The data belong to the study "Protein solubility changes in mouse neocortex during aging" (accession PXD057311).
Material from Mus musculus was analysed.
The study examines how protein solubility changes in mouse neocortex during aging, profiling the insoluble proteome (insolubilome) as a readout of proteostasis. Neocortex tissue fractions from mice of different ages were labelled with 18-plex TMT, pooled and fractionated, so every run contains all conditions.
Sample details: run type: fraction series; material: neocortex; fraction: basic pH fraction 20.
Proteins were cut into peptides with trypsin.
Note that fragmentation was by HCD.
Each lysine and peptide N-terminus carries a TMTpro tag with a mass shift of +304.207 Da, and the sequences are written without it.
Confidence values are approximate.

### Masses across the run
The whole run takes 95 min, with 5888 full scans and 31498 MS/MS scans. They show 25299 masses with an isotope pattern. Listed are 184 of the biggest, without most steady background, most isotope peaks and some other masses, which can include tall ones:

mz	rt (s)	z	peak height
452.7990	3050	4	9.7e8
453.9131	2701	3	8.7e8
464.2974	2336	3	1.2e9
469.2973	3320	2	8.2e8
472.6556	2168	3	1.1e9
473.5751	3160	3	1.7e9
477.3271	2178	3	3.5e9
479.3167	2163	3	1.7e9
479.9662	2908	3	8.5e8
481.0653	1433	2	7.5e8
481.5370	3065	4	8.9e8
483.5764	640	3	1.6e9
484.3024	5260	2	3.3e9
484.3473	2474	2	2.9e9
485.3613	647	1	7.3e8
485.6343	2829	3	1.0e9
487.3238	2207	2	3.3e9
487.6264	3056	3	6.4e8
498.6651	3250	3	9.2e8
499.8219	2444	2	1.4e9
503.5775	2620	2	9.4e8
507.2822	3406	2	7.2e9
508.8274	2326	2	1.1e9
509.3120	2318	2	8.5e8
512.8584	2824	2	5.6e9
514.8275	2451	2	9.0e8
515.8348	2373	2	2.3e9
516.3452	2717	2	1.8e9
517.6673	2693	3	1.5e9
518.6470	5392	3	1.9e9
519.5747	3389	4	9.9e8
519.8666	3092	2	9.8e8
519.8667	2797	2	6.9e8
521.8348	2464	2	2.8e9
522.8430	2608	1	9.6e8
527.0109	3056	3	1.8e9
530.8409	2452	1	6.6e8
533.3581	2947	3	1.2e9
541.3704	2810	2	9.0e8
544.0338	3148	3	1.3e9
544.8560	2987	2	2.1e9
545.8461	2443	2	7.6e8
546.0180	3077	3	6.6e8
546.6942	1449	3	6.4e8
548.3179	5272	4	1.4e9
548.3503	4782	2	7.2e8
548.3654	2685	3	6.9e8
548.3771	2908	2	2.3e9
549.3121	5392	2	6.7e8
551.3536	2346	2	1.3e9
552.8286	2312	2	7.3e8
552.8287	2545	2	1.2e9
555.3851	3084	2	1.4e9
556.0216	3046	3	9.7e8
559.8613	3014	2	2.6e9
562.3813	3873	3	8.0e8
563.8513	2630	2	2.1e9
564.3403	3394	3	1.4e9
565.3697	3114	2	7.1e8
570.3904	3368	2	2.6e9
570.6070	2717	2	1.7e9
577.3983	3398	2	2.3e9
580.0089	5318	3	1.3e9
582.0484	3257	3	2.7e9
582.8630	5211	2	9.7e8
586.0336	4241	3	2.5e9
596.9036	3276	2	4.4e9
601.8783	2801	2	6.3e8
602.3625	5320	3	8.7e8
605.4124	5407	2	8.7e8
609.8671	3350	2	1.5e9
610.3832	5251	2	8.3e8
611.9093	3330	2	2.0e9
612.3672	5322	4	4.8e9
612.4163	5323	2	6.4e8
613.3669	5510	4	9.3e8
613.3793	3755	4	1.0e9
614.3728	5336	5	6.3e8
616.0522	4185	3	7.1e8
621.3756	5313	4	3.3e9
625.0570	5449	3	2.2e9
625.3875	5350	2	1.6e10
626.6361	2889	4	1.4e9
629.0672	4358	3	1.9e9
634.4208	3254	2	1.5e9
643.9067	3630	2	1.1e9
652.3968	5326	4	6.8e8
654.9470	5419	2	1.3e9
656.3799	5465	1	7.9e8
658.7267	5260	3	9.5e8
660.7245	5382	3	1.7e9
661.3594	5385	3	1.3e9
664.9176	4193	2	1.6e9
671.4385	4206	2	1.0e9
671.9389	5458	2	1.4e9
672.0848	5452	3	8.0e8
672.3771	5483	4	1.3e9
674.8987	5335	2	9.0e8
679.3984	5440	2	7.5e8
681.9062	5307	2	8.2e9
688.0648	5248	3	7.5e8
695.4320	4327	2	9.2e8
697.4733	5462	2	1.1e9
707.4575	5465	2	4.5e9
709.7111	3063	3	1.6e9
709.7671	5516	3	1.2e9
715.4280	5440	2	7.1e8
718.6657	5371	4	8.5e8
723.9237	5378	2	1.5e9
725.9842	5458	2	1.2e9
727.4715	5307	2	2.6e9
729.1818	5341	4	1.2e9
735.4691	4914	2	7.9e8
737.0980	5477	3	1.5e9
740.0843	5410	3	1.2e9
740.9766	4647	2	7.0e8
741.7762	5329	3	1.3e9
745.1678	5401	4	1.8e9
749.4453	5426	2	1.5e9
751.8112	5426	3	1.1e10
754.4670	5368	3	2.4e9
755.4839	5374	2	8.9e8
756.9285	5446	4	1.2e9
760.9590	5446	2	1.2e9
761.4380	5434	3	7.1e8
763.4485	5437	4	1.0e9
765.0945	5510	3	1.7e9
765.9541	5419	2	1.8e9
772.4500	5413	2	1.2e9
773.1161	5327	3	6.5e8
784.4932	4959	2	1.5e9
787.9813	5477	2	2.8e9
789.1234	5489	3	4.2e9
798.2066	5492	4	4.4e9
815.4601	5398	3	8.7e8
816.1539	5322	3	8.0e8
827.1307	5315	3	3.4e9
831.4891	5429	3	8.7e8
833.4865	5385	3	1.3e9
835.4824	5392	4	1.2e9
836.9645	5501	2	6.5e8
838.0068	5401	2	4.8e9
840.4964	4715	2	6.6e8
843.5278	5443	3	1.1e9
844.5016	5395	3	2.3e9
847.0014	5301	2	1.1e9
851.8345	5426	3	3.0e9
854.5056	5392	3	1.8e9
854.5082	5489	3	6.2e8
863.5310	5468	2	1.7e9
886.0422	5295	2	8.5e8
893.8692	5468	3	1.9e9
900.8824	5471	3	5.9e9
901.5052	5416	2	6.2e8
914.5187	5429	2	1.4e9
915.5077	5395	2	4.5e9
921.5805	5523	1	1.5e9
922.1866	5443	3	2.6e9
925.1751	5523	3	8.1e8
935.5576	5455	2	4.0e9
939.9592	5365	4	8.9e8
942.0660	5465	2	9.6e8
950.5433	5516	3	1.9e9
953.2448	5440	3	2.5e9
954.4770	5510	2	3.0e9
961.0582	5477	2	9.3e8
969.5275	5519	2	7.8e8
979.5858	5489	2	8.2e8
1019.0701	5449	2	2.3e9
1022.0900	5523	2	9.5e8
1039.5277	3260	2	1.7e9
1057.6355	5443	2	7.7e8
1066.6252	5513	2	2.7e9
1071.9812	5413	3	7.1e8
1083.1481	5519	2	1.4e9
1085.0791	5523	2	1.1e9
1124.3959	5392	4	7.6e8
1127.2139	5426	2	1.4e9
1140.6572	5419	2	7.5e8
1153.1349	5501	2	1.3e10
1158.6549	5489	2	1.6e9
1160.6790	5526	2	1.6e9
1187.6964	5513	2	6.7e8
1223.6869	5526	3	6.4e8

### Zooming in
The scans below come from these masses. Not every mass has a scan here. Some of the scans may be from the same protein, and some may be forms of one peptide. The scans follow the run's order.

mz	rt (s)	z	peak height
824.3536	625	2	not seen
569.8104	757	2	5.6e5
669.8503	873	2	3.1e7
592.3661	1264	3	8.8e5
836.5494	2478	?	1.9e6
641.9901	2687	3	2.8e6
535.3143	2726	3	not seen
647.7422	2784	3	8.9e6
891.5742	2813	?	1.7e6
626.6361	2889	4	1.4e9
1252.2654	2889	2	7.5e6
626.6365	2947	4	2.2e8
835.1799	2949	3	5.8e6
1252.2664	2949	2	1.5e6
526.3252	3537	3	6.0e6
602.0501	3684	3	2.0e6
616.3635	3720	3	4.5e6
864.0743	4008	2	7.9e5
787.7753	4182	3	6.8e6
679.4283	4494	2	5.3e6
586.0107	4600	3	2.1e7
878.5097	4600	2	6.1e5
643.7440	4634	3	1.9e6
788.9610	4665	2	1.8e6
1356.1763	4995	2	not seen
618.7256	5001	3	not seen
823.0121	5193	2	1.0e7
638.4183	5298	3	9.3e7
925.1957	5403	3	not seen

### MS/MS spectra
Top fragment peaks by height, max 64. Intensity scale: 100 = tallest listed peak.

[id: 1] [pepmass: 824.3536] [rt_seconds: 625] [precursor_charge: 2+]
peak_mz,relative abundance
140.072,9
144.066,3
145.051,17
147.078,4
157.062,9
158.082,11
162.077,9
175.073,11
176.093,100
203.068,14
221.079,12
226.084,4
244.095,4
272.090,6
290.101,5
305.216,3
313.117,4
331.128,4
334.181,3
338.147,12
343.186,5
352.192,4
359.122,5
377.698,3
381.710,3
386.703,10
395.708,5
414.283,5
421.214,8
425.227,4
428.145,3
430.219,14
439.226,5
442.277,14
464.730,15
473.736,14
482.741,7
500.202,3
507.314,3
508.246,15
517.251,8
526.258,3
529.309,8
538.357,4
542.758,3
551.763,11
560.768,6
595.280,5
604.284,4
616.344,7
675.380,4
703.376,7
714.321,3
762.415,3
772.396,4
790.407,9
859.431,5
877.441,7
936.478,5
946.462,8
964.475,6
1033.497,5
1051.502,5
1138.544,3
Candidate: HSSSSSSSSSSDSD
Chance of being right: 99%
Annotated peaks: 221.079 y2, 442.277 b1, 529.309 b2, 616.344 b3, 703.376 b4, 790.407 b5, 877.441 b6, 964.475 b7, 482.741 b7^2, 1051.502 b8, 526.258 b8^2, 1138.544 b9, 714.321 b12^2, 203.068 y2-H2O, 772.396 b5-H2O, 859.431 b6-H2O, 946.462 b7-H2O, 473.736 b7-H2O^2, 1033.497 b8-H2O, 517.251 b8-H2O^2, 560.768 b9-H2O^2, 604.284 b10-H2O^2, 414.283 a1, 675.380 a4, 762.415 a5, 936.478 a7, 272.090 internal SSD-H2O, 290.101 internal SSD, 305.216 cleaved tag

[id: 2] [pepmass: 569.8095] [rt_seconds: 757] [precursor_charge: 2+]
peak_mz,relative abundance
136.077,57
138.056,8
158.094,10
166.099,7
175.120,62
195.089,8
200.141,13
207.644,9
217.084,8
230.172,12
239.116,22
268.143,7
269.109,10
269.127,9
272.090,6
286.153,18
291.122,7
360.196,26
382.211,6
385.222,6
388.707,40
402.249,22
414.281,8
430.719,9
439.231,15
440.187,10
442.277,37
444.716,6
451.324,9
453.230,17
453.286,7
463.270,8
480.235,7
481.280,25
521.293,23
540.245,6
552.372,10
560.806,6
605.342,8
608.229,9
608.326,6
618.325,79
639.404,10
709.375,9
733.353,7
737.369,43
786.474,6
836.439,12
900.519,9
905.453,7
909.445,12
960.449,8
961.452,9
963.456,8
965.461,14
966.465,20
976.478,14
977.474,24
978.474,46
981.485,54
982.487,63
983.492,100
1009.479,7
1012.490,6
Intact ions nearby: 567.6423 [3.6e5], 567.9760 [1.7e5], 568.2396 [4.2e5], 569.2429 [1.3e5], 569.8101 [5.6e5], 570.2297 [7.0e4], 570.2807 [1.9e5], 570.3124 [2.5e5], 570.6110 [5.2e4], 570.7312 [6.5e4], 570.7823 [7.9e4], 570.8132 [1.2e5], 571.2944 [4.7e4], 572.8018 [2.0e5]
Candidate: TDSEVQR
Chance of being right: 99%
Annotated peaks: 175.120 y1, 402.249 y3, 618.325 y5, 733.353 y6, 521.293 b2, 608.326 b3, 737.369 b4, 836.439 b5, 158.094 y1-NH3, 286.153 y2-NH3, 385.222 y3-NH3, 709.375 a4, 560.806 precursor-H2O^2

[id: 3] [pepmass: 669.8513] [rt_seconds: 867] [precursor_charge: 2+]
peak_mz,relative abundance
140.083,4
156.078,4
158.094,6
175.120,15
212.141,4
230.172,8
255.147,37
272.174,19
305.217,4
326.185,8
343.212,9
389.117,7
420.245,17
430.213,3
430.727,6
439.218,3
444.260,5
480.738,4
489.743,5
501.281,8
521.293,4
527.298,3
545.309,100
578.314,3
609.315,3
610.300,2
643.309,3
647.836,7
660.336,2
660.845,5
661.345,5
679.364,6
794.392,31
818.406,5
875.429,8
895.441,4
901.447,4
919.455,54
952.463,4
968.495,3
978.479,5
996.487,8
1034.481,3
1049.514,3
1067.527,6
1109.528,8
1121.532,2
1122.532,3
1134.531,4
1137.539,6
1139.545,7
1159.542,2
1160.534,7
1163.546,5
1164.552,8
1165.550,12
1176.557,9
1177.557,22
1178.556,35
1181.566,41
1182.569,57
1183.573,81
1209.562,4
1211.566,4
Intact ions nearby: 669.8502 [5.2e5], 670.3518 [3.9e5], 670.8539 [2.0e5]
Candidate: DTGTDTTAPR
Chance of being right: 99%
Annotated peaks: 175.120 y1, 272.174 y2, 343.212 y3, 444.260 y4, 545.309 y5, 660.336 y6, 818.406 y8, 919.455 y9, 420.245 b1, 521.293 b2, 578.314 b3, 679.364 b4, 794.392 b5, 895.441 b6, 996.487 b7, 1067.527 b8, 158.094 y1-NH3, 255.147 y2-NH3, 326.185 y3-NH3, 527.298 y5-H2O, 643.309 y6-NH3, 901.447 y9-H2O, 978.479 b7-H2O, 1049.514 b8-H2O, 968.495 a7, 660.845 precursor-H2O^2, 305.217 cleaved tag, 661.345 precursor-H2O^2 isotope

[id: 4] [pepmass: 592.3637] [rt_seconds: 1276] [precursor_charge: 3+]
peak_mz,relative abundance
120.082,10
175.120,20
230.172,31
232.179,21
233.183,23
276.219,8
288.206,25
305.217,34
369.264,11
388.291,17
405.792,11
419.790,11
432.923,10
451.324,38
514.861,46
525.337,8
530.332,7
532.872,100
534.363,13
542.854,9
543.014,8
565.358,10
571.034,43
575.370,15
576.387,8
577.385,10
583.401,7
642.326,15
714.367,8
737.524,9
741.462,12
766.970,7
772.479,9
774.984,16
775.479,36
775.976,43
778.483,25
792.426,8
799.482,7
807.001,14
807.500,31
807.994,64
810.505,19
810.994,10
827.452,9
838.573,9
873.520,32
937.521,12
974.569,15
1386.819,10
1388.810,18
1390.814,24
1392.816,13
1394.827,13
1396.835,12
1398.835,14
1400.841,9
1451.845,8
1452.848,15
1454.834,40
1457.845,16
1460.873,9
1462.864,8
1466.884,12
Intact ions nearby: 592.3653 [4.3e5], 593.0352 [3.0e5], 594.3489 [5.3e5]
Candidate: none found

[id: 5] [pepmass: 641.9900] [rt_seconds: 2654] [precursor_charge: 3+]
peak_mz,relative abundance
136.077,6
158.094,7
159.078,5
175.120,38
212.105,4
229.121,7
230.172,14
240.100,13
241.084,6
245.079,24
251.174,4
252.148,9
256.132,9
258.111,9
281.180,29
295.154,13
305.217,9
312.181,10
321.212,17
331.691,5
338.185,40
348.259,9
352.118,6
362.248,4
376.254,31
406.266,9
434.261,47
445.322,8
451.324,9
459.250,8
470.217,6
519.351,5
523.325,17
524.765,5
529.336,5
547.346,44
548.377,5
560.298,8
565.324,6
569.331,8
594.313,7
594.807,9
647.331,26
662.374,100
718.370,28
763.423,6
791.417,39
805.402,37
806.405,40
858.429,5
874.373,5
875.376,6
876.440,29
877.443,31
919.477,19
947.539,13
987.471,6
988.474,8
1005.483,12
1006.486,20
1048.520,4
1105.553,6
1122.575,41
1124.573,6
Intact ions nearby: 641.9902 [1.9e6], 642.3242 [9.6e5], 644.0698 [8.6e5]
Candidate: EIDEQEASASTFHR
Chance of being right: 99%
Annotated peaks: 175.120 y1, 312.181 y2, 459.250 y3, 560.298 y4, 647.331 y5, 718.370 y6, 805.402 y7, 876.440 y8, 1005.483 y9, 434.261 b1, 547.346 b2, 662.374 b3, 791.417 b4, 919.477 b5, 1048.520 b6, 158.094 y1-NH3, 295.154 y2-NH3, 858.429 y8-H2O, 987.471 y9-H2O, 529.336 b2-H2O, 406.266 a1, 519.351 a2, 763.423 a4, 159.078 internal AS, 229.121 internal ID, 240.100 internal EQ-H2O, 245.079 internal DE, 258.111 internal EQ, 305.217 cleaved tag, 877.443 y8 isotope

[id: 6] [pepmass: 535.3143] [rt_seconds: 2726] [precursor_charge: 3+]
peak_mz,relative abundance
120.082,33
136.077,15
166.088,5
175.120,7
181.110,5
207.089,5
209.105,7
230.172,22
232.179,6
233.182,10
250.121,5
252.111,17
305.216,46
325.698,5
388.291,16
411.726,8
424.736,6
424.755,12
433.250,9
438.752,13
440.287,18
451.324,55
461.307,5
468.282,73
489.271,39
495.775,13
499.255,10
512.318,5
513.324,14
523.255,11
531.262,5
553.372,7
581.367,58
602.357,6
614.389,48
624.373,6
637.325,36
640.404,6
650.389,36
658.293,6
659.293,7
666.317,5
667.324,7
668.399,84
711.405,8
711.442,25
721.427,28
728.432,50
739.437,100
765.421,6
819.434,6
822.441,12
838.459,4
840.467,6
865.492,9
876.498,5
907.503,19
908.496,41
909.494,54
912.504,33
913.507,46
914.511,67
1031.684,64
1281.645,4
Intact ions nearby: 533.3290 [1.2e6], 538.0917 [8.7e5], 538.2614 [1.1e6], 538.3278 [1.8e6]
Candidate: YLSAHNYK
Chance of being right: 99%
Annotated peaks: 451.324 y1, 614.389 y2, 728.432 y3, 865.492 y4, 433.250 y4^2, 468.282 b1, 581.367 b2, 668.399 b3, 739.437 b4, 876.498 b5, 438.752 b5^2, 495.775 b6^2, 711.405 y3-NH3, 424.736 y4-NH3^2, 650.389 b3-H2O, 721.427 b4-H2O, 440.287 a1, 553.372 a2, 640.404 a3, 711.442 a4, 181.110 internal AH-CO, 209.105 internal AH, 252.111 internal HN, 136.077 immonium Y, 305.216 cleaved tag

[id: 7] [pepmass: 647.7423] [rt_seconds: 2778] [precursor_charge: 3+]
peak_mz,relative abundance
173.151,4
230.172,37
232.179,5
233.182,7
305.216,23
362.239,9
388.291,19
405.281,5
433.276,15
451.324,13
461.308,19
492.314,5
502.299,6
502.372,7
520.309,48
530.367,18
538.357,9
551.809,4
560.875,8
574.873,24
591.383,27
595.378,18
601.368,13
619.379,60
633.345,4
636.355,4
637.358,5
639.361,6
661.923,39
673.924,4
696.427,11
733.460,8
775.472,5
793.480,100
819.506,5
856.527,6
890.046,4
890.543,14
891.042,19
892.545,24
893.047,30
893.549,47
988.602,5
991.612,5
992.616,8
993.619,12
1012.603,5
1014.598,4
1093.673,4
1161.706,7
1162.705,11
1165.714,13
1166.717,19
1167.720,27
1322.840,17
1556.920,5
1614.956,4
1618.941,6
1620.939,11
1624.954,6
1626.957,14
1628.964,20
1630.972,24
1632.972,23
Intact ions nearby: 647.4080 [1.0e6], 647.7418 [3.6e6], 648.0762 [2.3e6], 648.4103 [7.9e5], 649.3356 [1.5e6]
Candidate: GASVPKPTGSK
Chance of being right: 99%
Annotated peaks: 451.324 y1, 538.357 y2, 595.378 y3, 696.427 y4, 793.480 y5, 1322.840 y7, 661.923 y7^2, 362.239 b1, 433.276 b2, 520.309 b3, 619.379 b4, 574.873 b6^2, 673.924 b8^2, 775.472 y5-H2O, 502.299 b3-H2O, 601.368 b4-H2O, 405.281 a2, 492.314 a3, 591.383 a4, 502.372 internal PK-CO, 530.367 internal PK, 305.216 cleaved tag

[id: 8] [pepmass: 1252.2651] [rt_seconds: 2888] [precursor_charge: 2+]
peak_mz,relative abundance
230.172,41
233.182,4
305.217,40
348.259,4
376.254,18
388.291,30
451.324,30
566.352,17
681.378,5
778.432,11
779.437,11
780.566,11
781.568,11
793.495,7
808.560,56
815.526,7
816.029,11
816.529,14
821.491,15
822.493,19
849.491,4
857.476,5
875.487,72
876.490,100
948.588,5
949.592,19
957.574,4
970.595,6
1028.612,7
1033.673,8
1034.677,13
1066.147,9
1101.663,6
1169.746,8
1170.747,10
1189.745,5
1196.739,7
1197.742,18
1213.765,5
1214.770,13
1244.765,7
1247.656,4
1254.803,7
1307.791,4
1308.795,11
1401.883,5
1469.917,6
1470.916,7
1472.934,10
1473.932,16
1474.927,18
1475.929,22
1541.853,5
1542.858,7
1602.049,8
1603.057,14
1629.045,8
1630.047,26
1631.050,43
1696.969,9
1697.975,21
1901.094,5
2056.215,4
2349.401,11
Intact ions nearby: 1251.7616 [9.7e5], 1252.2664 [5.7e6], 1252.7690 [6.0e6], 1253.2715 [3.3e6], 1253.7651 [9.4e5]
Candidate: AKPQYKPPDDK
Chance of being right: 99%
Annotated peaks: 451.324 y1, 566.352 y2, 681.378 y3, 778.432 y4, 875.487 y5, 1307.791 y6, 376.254 b1, 808.560 b2, 1033.673 b4, 1196.739 b5, 1629.045 b6, 857.476 y5-H2O, 348.259 a1, 780.566 a2, 821.491 internal KPQY, 305.217 cleaved tag, 779.437 y4 isotope

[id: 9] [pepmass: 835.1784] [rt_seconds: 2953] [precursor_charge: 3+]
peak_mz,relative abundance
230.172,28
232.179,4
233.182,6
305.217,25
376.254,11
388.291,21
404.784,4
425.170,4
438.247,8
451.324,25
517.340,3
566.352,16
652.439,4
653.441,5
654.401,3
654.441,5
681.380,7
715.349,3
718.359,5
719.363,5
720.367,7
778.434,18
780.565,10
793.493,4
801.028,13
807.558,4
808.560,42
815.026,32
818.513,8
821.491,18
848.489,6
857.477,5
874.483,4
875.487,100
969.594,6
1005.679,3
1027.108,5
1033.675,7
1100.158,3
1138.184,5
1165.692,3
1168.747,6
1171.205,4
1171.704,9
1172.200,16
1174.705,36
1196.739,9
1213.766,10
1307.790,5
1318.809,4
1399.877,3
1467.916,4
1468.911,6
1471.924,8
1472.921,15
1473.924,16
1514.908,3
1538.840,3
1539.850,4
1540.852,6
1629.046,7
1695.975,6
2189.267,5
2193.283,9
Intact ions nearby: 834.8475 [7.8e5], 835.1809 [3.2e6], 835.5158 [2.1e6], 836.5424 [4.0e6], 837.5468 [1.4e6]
The same neutral mass as scan 8, in a different charge state. Recurring here: that scan's b5, b6, y1, y2, y3, y4, y5 and y6.
Candidate: AKPQYKPPDDK
Chance of being right: 99%
Annotated peaks: 451.324 y1, 566.352 y2, 681.380 y3, 778.434 y4, 875.487 y5, 438.247 y5^2, 1307.790 y6, 654.401 y6^2, 1695.975 y9, 848.489 y9^2, 376.254 b1, 808.560 b2, 404.784 b2^2, 1033.675 b4, 517.340 b4^2, 1196.739 b5, 1629.046 b6, 815.026 b6^2, 969.594 b9^2, 1027.108 b10^2, 857.477 y5-H2O, 780.565 a2, 1005.679 a4, 1168.747 a5, 425.170 internal PPDD, 821.491 internal KPQY, 305.217 cleaved tag

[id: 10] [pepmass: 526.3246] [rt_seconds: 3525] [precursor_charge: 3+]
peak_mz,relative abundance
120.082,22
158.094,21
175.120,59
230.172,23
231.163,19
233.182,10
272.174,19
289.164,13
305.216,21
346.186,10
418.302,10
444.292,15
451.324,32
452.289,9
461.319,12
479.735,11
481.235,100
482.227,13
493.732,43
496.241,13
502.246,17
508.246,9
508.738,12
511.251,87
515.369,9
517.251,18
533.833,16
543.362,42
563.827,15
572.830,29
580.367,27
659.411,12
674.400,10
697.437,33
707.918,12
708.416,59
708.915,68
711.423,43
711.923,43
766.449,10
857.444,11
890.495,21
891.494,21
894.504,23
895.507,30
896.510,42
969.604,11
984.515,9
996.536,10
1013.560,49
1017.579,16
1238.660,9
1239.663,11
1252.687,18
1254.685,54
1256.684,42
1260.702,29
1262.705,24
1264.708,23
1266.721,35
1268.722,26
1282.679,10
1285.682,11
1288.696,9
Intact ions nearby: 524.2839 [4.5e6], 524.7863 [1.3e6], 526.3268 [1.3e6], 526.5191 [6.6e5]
Candidate: RVPGPWEK
Chance of being right: 90%
Annotated peaks: 451.324 y1, 580.367 y2, 766.449 y3, 1017.579 y6, 461.319 b1, 231.163 b1^2, 563.827 b7^2, 543.362 b2-NH3, 697.437 b4-NH3, 305.216 cleaved tag

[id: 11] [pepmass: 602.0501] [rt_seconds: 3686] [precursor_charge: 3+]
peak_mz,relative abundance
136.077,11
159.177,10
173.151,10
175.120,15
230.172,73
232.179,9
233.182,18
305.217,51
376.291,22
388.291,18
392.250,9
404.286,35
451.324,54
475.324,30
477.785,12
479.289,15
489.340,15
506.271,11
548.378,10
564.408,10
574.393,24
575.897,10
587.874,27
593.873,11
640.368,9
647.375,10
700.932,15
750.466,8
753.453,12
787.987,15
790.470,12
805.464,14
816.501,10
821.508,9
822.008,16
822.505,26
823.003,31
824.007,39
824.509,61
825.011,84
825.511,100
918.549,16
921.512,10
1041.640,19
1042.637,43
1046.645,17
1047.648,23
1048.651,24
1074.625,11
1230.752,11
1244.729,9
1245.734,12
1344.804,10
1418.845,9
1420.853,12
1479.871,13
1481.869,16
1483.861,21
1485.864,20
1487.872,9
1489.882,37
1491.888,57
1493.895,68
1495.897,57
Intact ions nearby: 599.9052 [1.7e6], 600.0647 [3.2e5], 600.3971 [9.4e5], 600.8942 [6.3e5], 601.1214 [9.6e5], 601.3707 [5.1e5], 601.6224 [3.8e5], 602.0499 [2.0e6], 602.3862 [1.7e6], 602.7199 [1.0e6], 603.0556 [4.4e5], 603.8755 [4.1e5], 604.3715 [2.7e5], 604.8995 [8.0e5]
Candidate: VAVSEMKK
Chance of being right: 90%
Annotated peaks: 451.324 y1, 1230.752 y5, 700.932 y7^2, 404.286 b1, 475.324 b2, 574.393 b3, 790.470 b5, 921.512 b6, 376.291 a1, 305.217 cleaved tag

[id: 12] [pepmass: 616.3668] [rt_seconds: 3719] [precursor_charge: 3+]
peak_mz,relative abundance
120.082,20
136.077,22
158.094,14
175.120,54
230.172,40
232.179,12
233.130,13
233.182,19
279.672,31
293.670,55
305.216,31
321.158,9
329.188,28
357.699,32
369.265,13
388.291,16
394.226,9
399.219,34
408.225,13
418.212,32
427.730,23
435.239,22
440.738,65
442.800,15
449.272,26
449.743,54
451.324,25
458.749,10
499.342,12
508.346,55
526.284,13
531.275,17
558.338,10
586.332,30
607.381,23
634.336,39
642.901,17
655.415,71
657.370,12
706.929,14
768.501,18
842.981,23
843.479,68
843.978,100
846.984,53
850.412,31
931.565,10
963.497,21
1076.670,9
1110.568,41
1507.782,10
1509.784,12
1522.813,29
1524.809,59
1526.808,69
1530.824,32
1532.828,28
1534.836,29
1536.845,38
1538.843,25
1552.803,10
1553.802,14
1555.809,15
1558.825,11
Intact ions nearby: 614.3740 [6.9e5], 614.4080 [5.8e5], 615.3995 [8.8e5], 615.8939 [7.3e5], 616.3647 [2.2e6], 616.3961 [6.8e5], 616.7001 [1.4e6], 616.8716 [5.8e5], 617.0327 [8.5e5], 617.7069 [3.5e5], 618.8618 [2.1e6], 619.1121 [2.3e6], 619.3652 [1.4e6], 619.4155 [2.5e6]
Candidate: KFISEAQPYR
Chance of being right: 99%
Annotated peaks: 175.120 y1, 435.239 y3, 634.336 y5, 850.412 y7, 963.497 y8, 1110.568 y9, 369.265 b1^2, 442.800 b2^2, 499.342 b3^2, 607.381 b5^2, 642.901 b6^2, 706.929 b7^2, 158.094 y1-NH3, 321.158 y2-NH3, 418.212 y3-NH3, 120.082 immonium F, 136.077 immonium Y, 305.216 cleaved tag
Another precursor seems to contribute: SGHAGTTYIFGK, charge 3, m/z 616.35; its peaks: 449.272 b2, 451.324 y1, 508.346 y2, 586.332 b3, 655.415 y3, 657.370 b4, 768.501 y4, 931.565 y5

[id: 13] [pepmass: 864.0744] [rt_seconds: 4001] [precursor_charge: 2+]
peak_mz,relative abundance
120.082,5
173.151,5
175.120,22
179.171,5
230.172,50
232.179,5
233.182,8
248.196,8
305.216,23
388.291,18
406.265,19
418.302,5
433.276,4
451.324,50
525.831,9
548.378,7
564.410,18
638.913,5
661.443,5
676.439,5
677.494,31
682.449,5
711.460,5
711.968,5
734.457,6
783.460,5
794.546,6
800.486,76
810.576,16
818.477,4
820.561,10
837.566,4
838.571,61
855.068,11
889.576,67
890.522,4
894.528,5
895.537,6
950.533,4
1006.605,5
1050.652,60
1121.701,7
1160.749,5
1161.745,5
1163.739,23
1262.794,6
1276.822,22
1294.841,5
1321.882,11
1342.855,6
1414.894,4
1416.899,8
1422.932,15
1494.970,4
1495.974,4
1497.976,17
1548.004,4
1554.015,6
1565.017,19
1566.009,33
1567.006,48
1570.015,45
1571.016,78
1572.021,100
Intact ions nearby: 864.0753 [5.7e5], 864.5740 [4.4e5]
Candidate: TKPDILK
Chance of being right: 90%
Annotated peaks: 451.324 y1, 564.410 y2, 677.494 y3, 889.576 y5, 1321.882 y6, 661.443 y6^2, 406.265 b1, 838.571 b2, 1050.652 b4, 525.831 b4^2, 1163.739 b5, 1276.822 b6, 638.913 b6^2, 820.561 b2-H2O, 810.576 a2, 855.068 precursor-H2O^2, 305.216 cleaved tag

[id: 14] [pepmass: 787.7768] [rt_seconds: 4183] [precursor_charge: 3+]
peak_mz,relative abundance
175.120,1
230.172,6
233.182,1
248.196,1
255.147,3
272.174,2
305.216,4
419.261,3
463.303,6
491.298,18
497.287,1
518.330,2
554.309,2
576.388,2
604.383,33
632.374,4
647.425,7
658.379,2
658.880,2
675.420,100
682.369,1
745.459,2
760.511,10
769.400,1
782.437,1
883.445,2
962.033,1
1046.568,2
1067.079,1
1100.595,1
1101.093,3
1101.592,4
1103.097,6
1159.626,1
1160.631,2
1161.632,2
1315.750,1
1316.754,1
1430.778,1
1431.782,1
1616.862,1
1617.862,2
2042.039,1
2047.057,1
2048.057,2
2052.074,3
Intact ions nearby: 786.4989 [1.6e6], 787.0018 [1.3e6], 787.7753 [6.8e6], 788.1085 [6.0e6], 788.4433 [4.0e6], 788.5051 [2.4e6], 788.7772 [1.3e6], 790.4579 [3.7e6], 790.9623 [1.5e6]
Candidate: NVNLWDKNSQGGPAPR
Chance of being right: 99%
Annotated peaks: 175.120 y1, 272.174 y2, 497.287 y5, 554.309 y6, 682.369 y7, 769.400 y8, 883.445 y9, 1315.750 y10, 658.379 y10^2, 1430.778 y11, 1616.862 y12, 419.261 b1, 518.330 b2, 632.374 b3, 745.459 b4, 1046.568 b6, 255.147 y2-NH3, 604.383 a3, 305.216 cleaved tag, 658.880 y10^2 isotope, 1316.754 y10 isotope, 1431.782 y11 isotope, 1617.862 y12 isotope

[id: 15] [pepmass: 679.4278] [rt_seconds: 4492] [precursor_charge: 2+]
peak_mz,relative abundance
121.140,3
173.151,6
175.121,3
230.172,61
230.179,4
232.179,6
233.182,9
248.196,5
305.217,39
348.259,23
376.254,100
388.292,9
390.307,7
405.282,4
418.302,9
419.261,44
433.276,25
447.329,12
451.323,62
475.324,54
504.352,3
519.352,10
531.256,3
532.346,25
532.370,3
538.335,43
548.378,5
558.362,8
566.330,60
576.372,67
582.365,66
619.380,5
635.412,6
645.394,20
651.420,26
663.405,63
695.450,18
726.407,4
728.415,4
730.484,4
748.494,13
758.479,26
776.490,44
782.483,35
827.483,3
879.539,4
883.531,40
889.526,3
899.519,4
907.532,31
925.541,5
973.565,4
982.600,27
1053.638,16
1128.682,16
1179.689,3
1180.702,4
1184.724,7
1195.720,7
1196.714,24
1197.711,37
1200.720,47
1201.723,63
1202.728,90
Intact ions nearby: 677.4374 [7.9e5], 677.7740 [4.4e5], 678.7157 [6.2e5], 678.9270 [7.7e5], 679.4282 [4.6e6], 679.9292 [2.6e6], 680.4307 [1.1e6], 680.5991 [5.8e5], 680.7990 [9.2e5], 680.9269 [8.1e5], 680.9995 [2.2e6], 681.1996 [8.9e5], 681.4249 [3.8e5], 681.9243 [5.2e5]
Candidate: AVTSIMK
Chance of being right: 99%
Annotated peaks: 451.323 y1, 582.365 y2, 695.450 y3, 782.483 y4, 883.531 y5, 982.600 y6, 376.254 b1, 475.324 b2, 576.372 b3, 663.405 b4, 776.490 b5, 907.532 b6, 558.362 b3-H2O, 645.394 b4-H2O, 758.479 b5-H2O, 889.526 b6-H2O, 348.259 a1, 447.329 a2, 548.378 a3, 635.412 a4, 748.494 a5, 879.539 a6, 305.217 cleaved tag

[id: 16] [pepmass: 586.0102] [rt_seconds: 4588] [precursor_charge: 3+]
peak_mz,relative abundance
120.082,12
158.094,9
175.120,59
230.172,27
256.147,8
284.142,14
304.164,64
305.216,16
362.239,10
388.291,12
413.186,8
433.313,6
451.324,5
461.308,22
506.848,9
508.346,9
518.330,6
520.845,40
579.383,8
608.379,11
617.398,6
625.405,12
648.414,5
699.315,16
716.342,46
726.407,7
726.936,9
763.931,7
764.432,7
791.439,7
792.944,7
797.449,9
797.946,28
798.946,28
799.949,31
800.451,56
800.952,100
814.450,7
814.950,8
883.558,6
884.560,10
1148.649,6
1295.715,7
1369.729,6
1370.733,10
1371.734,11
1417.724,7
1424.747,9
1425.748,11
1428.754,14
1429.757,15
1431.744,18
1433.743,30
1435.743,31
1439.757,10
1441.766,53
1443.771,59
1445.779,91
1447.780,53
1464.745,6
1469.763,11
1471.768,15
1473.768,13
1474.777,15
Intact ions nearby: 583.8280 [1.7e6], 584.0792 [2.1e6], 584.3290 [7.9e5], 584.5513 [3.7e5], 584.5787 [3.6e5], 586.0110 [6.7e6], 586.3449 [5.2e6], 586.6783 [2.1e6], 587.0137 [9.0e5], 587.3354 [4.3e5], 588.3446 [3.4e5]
Candidate: GVFKPWEER
Chance of being right: 99%
Annotated peaks: 175.120 y1, 304.164 y2, 716.342 y5, 1148.649 y6, 1295.715 y7, 362.239 b1, 461.308 b2, 608.379 b3, 520.845 b4^2, 726.936 b7^2, 158.094 y1-NH3, 699.315 y5-NH3, 433.313 a2, 413.186 internal PWE, 120.082 immonium F, 305.216 cleaved tag

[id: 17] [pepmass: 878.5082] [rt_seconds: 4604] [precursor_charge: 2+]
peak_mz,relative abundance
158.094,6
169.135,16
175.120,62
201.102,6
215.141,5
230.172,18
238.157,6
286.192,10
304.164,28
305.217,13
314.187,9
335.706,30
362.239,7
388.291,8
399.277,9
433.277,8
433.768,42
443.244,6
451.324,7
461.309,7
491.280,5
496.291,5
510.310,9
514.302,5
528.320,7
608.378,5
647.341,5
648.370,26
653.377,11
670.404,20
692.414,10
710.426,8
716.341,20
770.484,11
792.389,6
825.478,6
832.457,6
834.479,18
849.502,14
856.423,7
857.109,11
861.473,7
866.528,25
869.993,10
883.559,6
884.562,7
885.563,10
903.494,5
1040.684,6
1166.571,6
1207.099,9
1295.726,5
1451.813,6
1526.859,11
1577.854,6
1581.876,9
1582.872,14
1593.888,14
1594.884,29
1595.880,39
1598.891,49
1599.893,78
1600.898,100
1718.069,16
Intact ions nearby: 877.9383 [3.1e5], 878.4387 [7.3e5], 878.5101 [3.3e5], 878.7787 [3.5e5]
The same neutral mass as scan 16, at another charge and at about the same time. The peaks in common include that scan's b1, b2, b3, y1, y2, y5 and y7.
Candidate: GVFKPWEER
Chance of being right: 90%
Annotated peaks: 175.120 y1, 304.164 y2, 716.341 y5, 1295.726 y7, 362.239 b1, 461.309 b2, 608.378 b3, 1040.684 b4, 158.094 y1-NH3, 869.993 precursor-NH3^2, 305.217 cleaved tag

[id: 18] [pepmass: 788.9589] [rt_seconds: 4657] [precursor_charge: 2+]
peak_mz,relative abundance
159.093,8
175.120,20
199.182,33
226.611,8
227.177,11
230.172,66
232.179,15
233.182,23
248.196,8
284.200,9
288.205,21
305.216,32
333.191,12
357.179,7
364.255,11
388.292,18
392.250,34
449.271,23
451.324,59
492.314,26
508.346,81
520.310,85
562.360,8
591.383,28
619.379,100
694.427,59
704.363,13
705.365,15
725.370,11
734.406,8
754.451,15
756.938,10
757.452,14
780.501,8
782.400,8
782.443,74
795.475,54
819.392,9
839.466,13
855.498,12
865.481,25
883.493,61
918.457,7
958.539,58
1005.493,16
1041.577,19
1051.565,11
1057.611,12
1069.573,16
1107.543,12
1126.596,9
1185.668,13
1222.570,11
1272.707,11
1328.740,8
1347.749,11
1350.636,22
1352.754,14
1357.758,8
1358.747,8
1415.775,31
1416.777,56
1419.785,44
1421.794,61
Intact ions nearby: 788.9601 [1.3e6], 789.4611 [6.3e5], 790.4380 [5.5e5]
Candidate: SGAVYTWGK
Chance of being right: 99%
Annotated peaks: 451.324 y1, 508.346 y2, 694.427 y3, 795.475 y4, 958.539 y5, 1057.611 y6, 1185.668 y8, 392.250 b1, 449.271 b2, 520.310 b3, 619.379 b4, 782.443 b5, 883.493 b6, 1069.573 b7, 1126.596 b8, 865.481 b6-H2O, 1051.565 b7-H2O, 364.255 a1, 492.314 a3, 591.383 a4, 754.451 a5, 855.498 a6, 1041.577 a7, 159.093 immonium W, 305.216 cleaved tag

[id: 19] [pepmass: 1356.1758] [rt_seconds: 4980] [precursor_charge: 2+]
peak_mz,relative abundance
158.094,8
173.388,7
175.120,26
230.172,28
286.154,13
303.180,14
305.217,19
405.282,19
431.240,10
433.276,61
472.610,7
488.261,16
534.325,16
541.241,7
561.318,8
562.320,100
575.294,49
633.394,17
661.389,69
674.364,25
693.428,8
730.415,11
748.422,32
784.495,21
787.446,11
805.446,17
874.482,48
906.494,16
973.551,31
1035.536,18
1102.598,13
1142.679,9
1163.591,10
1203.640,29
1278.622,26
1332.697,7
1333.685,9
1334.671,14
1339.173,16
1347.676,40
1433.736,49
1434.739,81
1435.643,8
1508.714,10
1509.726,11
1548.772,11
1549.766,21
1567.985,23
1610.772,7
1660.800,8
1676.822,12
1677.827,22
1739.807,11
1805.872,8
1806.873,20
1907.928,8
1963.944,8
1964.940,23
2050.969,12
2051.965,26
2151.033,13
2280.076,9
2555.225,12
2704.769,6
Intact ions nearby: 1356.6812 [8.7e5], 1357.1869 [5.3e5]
Candidate: QEVSGTEQDTETEVSLVSGQQR
Chance of being right: 99%
Annotated peaks: 175.120 y1, 303.180 y2, 431.240 y3, 488.261 y4, 575.294 y5, 674.364 y6, 787.446 y7, 874.482 y8, 973.551 y9, 1102.598 y10, 1203.640 y11, 1332.697 y12, 1433.736 y13, 1548.772 y14, 1676.822 y15, 1805.872 y16, 1963.944 y18, 2050.969 y19, 433.276 b1, 562.320 b2, 661.389 b3, 748.422 b4, 805.446 b5, 906.494 b6, 1035.536 b7, 1163.591 b8, 1278.622 b9, 1508.714 b11, 158.094 y1-NH3, 286.154 y2-NH3, 730.415 b4-H2O, 405.282 a1, 534.325 a2, 633.394 a3, 1347.676 precursor-NH3^2, 305.217 cleaved tag, 1434.739 y13 isotope, 1509.726 b11 isotope, 1677.827 y15 isotope, 2051.965 y19 isotope

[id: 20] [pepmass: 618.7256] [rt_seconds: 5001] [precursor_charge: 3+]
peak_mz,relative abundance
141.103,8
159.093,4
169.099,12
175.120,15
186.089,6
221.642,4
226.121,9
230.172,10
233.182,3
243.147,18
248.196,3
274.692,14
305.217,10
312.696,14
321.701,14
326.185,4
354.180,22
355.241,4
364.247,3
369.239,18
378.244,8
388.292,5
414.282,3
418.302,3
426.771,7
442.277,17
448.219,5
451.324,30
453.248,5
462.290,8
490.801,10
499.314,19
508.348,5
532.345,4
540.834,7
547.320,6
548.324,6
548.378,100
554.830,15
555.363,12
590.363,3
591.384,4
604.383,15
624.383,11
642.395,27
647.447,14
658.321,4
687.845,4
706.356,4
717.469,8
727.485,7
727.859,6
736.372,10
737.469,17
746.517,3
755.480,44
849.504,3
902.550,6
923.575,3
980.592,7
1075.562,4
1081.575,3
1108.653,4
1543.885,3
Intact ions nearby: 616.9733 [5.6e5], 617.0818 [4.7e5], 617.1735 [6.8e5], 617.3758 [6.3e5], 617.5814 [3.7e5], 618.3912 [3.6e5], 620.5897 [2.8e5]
Candidate: HLSLPAGQVVPK
Chance of being right: 99%
Annotated peaks: 451.324 y1, 548.378 y2, 274.692 y2^2, 647.447 y3, 746.517 y4, 442.277 b1, 221.642 b1^2, 555.363 b2, 642.395 b3, 321.701 b3^2, 755.480 b4, 378.244 b4^2, 426.771 b5^2, 923.575 b6, 462.290 b6^2, 980.592 b7, 490.801 b7^2, 1108.653 b8, 554.830 b8^2, 624.383 b3-H2O, 312.696 b3-H2O^2, 737.469 b4-H2O, 369.239 b4-H2O^2, 414.282 a1, 727.485 a4, 141.103 internal PA-CO, 169.099 internal PA, 186.089 internal GQ, 226.121 internal PAG, 354.180 internal PAGQ, 453.248 internal PAGQV, 305.217 cleaved tag

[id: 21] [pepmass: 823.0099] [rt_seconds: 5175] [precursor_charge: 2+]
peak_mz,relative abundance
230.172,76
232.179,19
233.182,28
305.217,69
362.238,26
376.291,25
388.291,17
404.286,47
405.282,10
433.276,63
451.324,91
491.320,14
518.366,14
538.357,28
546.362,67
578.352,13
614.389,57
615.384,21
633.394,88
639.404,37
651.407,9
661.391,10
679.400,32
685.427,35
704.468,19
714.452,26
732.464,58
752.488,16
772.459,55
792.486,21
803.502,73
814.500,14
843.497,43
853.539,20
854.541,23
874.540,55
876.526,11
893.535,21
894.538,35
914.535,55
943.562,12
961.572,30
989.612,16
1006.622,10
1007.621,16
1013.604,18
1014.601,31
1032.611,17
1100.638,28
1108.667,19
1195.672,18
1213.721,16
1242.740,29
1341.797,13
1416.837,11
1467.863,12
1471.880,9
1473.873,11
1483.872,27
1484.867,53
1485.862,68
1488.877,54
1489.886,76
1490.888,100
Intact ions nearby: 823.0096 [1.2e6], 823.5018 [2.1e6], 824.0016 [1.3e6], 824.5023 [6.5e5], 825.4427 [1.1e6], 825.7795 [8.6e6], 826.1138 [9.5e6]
Candidate: VSSTLTLTSK
Chance of being right: 99%
Annotated peaks: 451.324 y1, 538.357 y2, 639.404 y3, 752.488 y4, 853.539 y5, 404.286 b1, 491.320 b2, 578.352 b3, 679.400 b4, 792.486 b5, 893.535 b6, 1006.622 b7, 661.391 b4-H2O, 376.291 a1, 651.407 a4, 814.500 precursor-NH3^2, 305.217 cleaved tag

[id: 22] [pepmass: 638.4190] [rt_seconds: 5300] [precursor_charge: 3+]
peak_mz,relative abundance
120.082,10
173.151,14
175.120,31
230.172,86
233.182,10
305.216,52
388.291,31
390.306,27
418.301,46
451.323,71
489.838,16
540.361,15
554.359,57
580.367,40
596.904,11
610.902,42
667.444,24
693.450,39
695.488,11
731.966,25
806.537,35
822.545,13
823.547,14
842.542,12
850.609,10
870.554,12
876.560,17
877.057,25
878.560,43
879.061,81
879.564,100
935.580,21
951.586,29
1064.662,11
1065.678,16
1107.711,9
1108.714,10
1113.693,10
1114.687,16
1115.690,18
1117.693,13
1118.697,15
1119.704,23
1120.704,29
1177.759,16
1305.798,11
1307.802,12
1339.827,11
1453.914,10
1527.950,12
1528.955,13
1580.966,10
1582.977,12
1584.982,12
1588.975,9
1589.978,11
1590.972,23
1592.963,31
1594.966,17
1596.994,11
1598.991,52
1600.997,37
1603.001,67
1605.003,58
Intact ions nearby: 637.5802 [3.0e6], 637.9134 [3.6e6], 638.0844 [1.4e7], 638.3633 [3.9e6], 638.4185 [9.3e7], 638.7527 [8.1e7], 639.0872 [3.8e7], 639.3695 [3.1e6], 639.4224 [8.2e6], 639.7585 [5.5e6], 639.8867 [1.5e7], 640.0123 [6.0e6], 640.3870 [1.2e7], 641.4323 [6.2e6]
Candidate: LKQELLEK
Chance of being right: 99%
Annotated peaks: 451.323 y1, 580.367 y2, 693.450 y3, 806.537 y4, 935.580 y5, 418.301 b1, 850.609 b2, 489.838 b3^2, 1107.711 b4, 554.359 b4^2, 610.902 b5^2, 667.444 b6^2, 731.966 b7^2, 390.306 a1, 305.216 cleaved tag, 1108.714 b4 isotope

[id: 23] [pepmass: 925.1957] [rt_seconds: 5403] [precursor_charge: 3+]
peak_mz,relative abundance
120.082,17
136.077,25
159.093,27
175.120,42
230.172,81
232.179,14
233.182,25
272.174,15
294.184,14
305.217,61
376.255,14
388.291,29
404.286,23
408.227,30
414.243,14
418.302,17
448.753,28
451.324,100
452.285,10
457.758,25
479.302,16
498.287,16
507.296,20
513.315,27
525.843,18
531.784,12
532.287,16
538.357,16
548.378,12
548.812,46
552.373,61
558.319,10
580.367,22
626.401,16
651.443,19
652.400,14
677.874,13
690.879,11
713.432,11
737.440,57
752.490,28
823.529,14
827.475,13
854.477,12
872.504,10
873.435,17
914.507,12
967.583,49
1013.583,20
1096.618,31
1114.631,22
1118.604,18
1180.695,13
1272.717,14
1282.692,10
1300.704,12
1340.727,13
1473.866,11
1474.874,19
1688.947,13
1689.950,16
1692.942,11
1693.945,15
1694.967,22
Candidate: AHLSNSVTWPPVNVGSATVTK
Chance of being right: 99%
Annotated peaks: 451.324 y1, 552.373 y2, 651.443 y3, 752.490 y4, 823.529 y5, 967.583 y7, 1180.695 y9, 1473.866 y12, 737.440 y12^2, 376.255 b1, 513.315 b2, 626.401 b3, 713.432 b4, 827.475 b5, 414.243 b5^2, 914.507 b6, 457.758 b6^2, 1013.583 b7, 507.296 b7^2, 1114.631 b8, 1300.704 b9, 448.753 b6-H2O^2, 498.287 b7-H2O^2, 1096.618 b8-H2O, 548.812 b8-H2O^2, 1282.692 b9-H2O, 1272.717 a9, 294.184 internal PPV, 408.227 internal PPVN, 159.093 immonium W, 305.217 cleaved tag, 1474.874 y12 isotope

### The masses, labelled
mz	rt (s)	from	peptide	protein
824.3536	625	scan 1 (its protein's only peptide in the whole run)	HSSSSSSSSSSDSD	Prr13 (rests on one peptide)
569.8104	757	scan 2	TDSEVQR	Znf638
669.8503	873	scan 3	DTGTDTTAPR	Map6
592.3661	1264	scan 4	unknown	-
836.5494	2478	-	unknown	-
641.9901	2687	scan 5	EIDEQEASASTFHR	Herc2
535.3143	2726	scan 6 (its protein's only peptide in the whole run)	YLSAHNYK	Tmem63b (rests on one peptide)
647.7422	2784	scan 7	GASVPKPTGSK	Tnrc6b
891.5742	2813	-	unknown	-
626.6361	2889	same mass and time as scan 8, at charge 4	AKPQYKPPDDK	Map6
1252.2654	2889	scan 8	AKPQYKPPDDK	Map6
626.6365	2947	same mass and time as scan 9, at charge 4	AKPQYKPPDDK	Map6
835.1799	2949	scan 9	AKPQYKPPDDK	Map6
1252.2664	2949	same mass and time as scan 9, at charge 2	AKPQYKPPDDK	Map6
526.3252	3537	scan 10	RVPGPWEK	Lmtk3
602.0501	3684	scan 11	VAVSEMKK	Aco1
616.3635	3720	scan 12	KFISEAQPYR	Lmtk3
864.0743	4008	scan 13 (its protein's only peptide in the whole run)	TKPDILK	Zyg11b (rests on one peptide)
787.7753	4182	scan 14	NVNLWDKNSQGGPAPR	Tnrc6b
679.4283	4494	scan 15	AVTSIMK	Znf638
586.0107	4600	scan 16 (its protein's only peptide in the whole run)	GVFKPWEER	Pithd1 (rests on one peptide)
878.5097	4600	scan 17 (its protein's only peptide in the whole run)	GVFKPWEER	Pithd1 (rests on one peptide)
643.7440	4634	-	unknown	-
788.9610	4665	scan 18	SGAVYTWGK	Herc2
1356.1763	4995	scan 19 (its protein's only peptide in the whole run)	QEVSGTEQDTETEVSLVSGQQR	Ank1 (rests on one peptide)
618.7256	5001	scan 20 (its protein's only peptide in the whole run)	HLSLPAGQVVPK	Hycc2 (or a close relative) (rests on one peptide)
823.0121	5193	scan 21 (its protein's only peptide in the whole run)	VSSTLTLTSK	Ferry3 (rests on one peptide)
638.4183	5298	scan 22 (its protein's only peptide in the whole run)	LKQELLEK	Fkbp15 (rests on one peptide)
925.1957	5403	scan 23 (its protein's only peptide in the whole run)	AHLSNSVTWPPVNVGSATVTK	Gprasp2 (rests on one peptide)

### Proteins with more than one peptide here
- Scans 2 and 15: 2 peptides of Zinc finger protein 638 (Znf638, Q61464). These scans cover residues 724-730 and 1080-1086 of its 1960 residues.
- Scans 3, 8 and 9: 2 peptides of Microtubule-associated protein 6 (Map6, Q7TSJ2). These scans cover residues 448-458 and 773-782 of its 906 residues.
- Scans 5 and 18: 2 peptides of E3 ubiquitin-protein ligase HERC2 (Herc2, Q4U2R1). These scans cover residues 971-984 and 4217-4225 of its 4836 residues.
- Scans 7 and 14: 2 peptides of Trinucleotide repeat-containing gene 6B protein (Tnrc6b, Q8BKI2). These scans cover residues 496-506 and 940-955 of its 1810 residues.
- Scans 10 and 12: 2 peptides of Serine/threonine-protein kinase LMTK3 (Lmtk3, Q5XJV6). These scans cover residues 177-186 and 1006-1013 of its 1424 residues.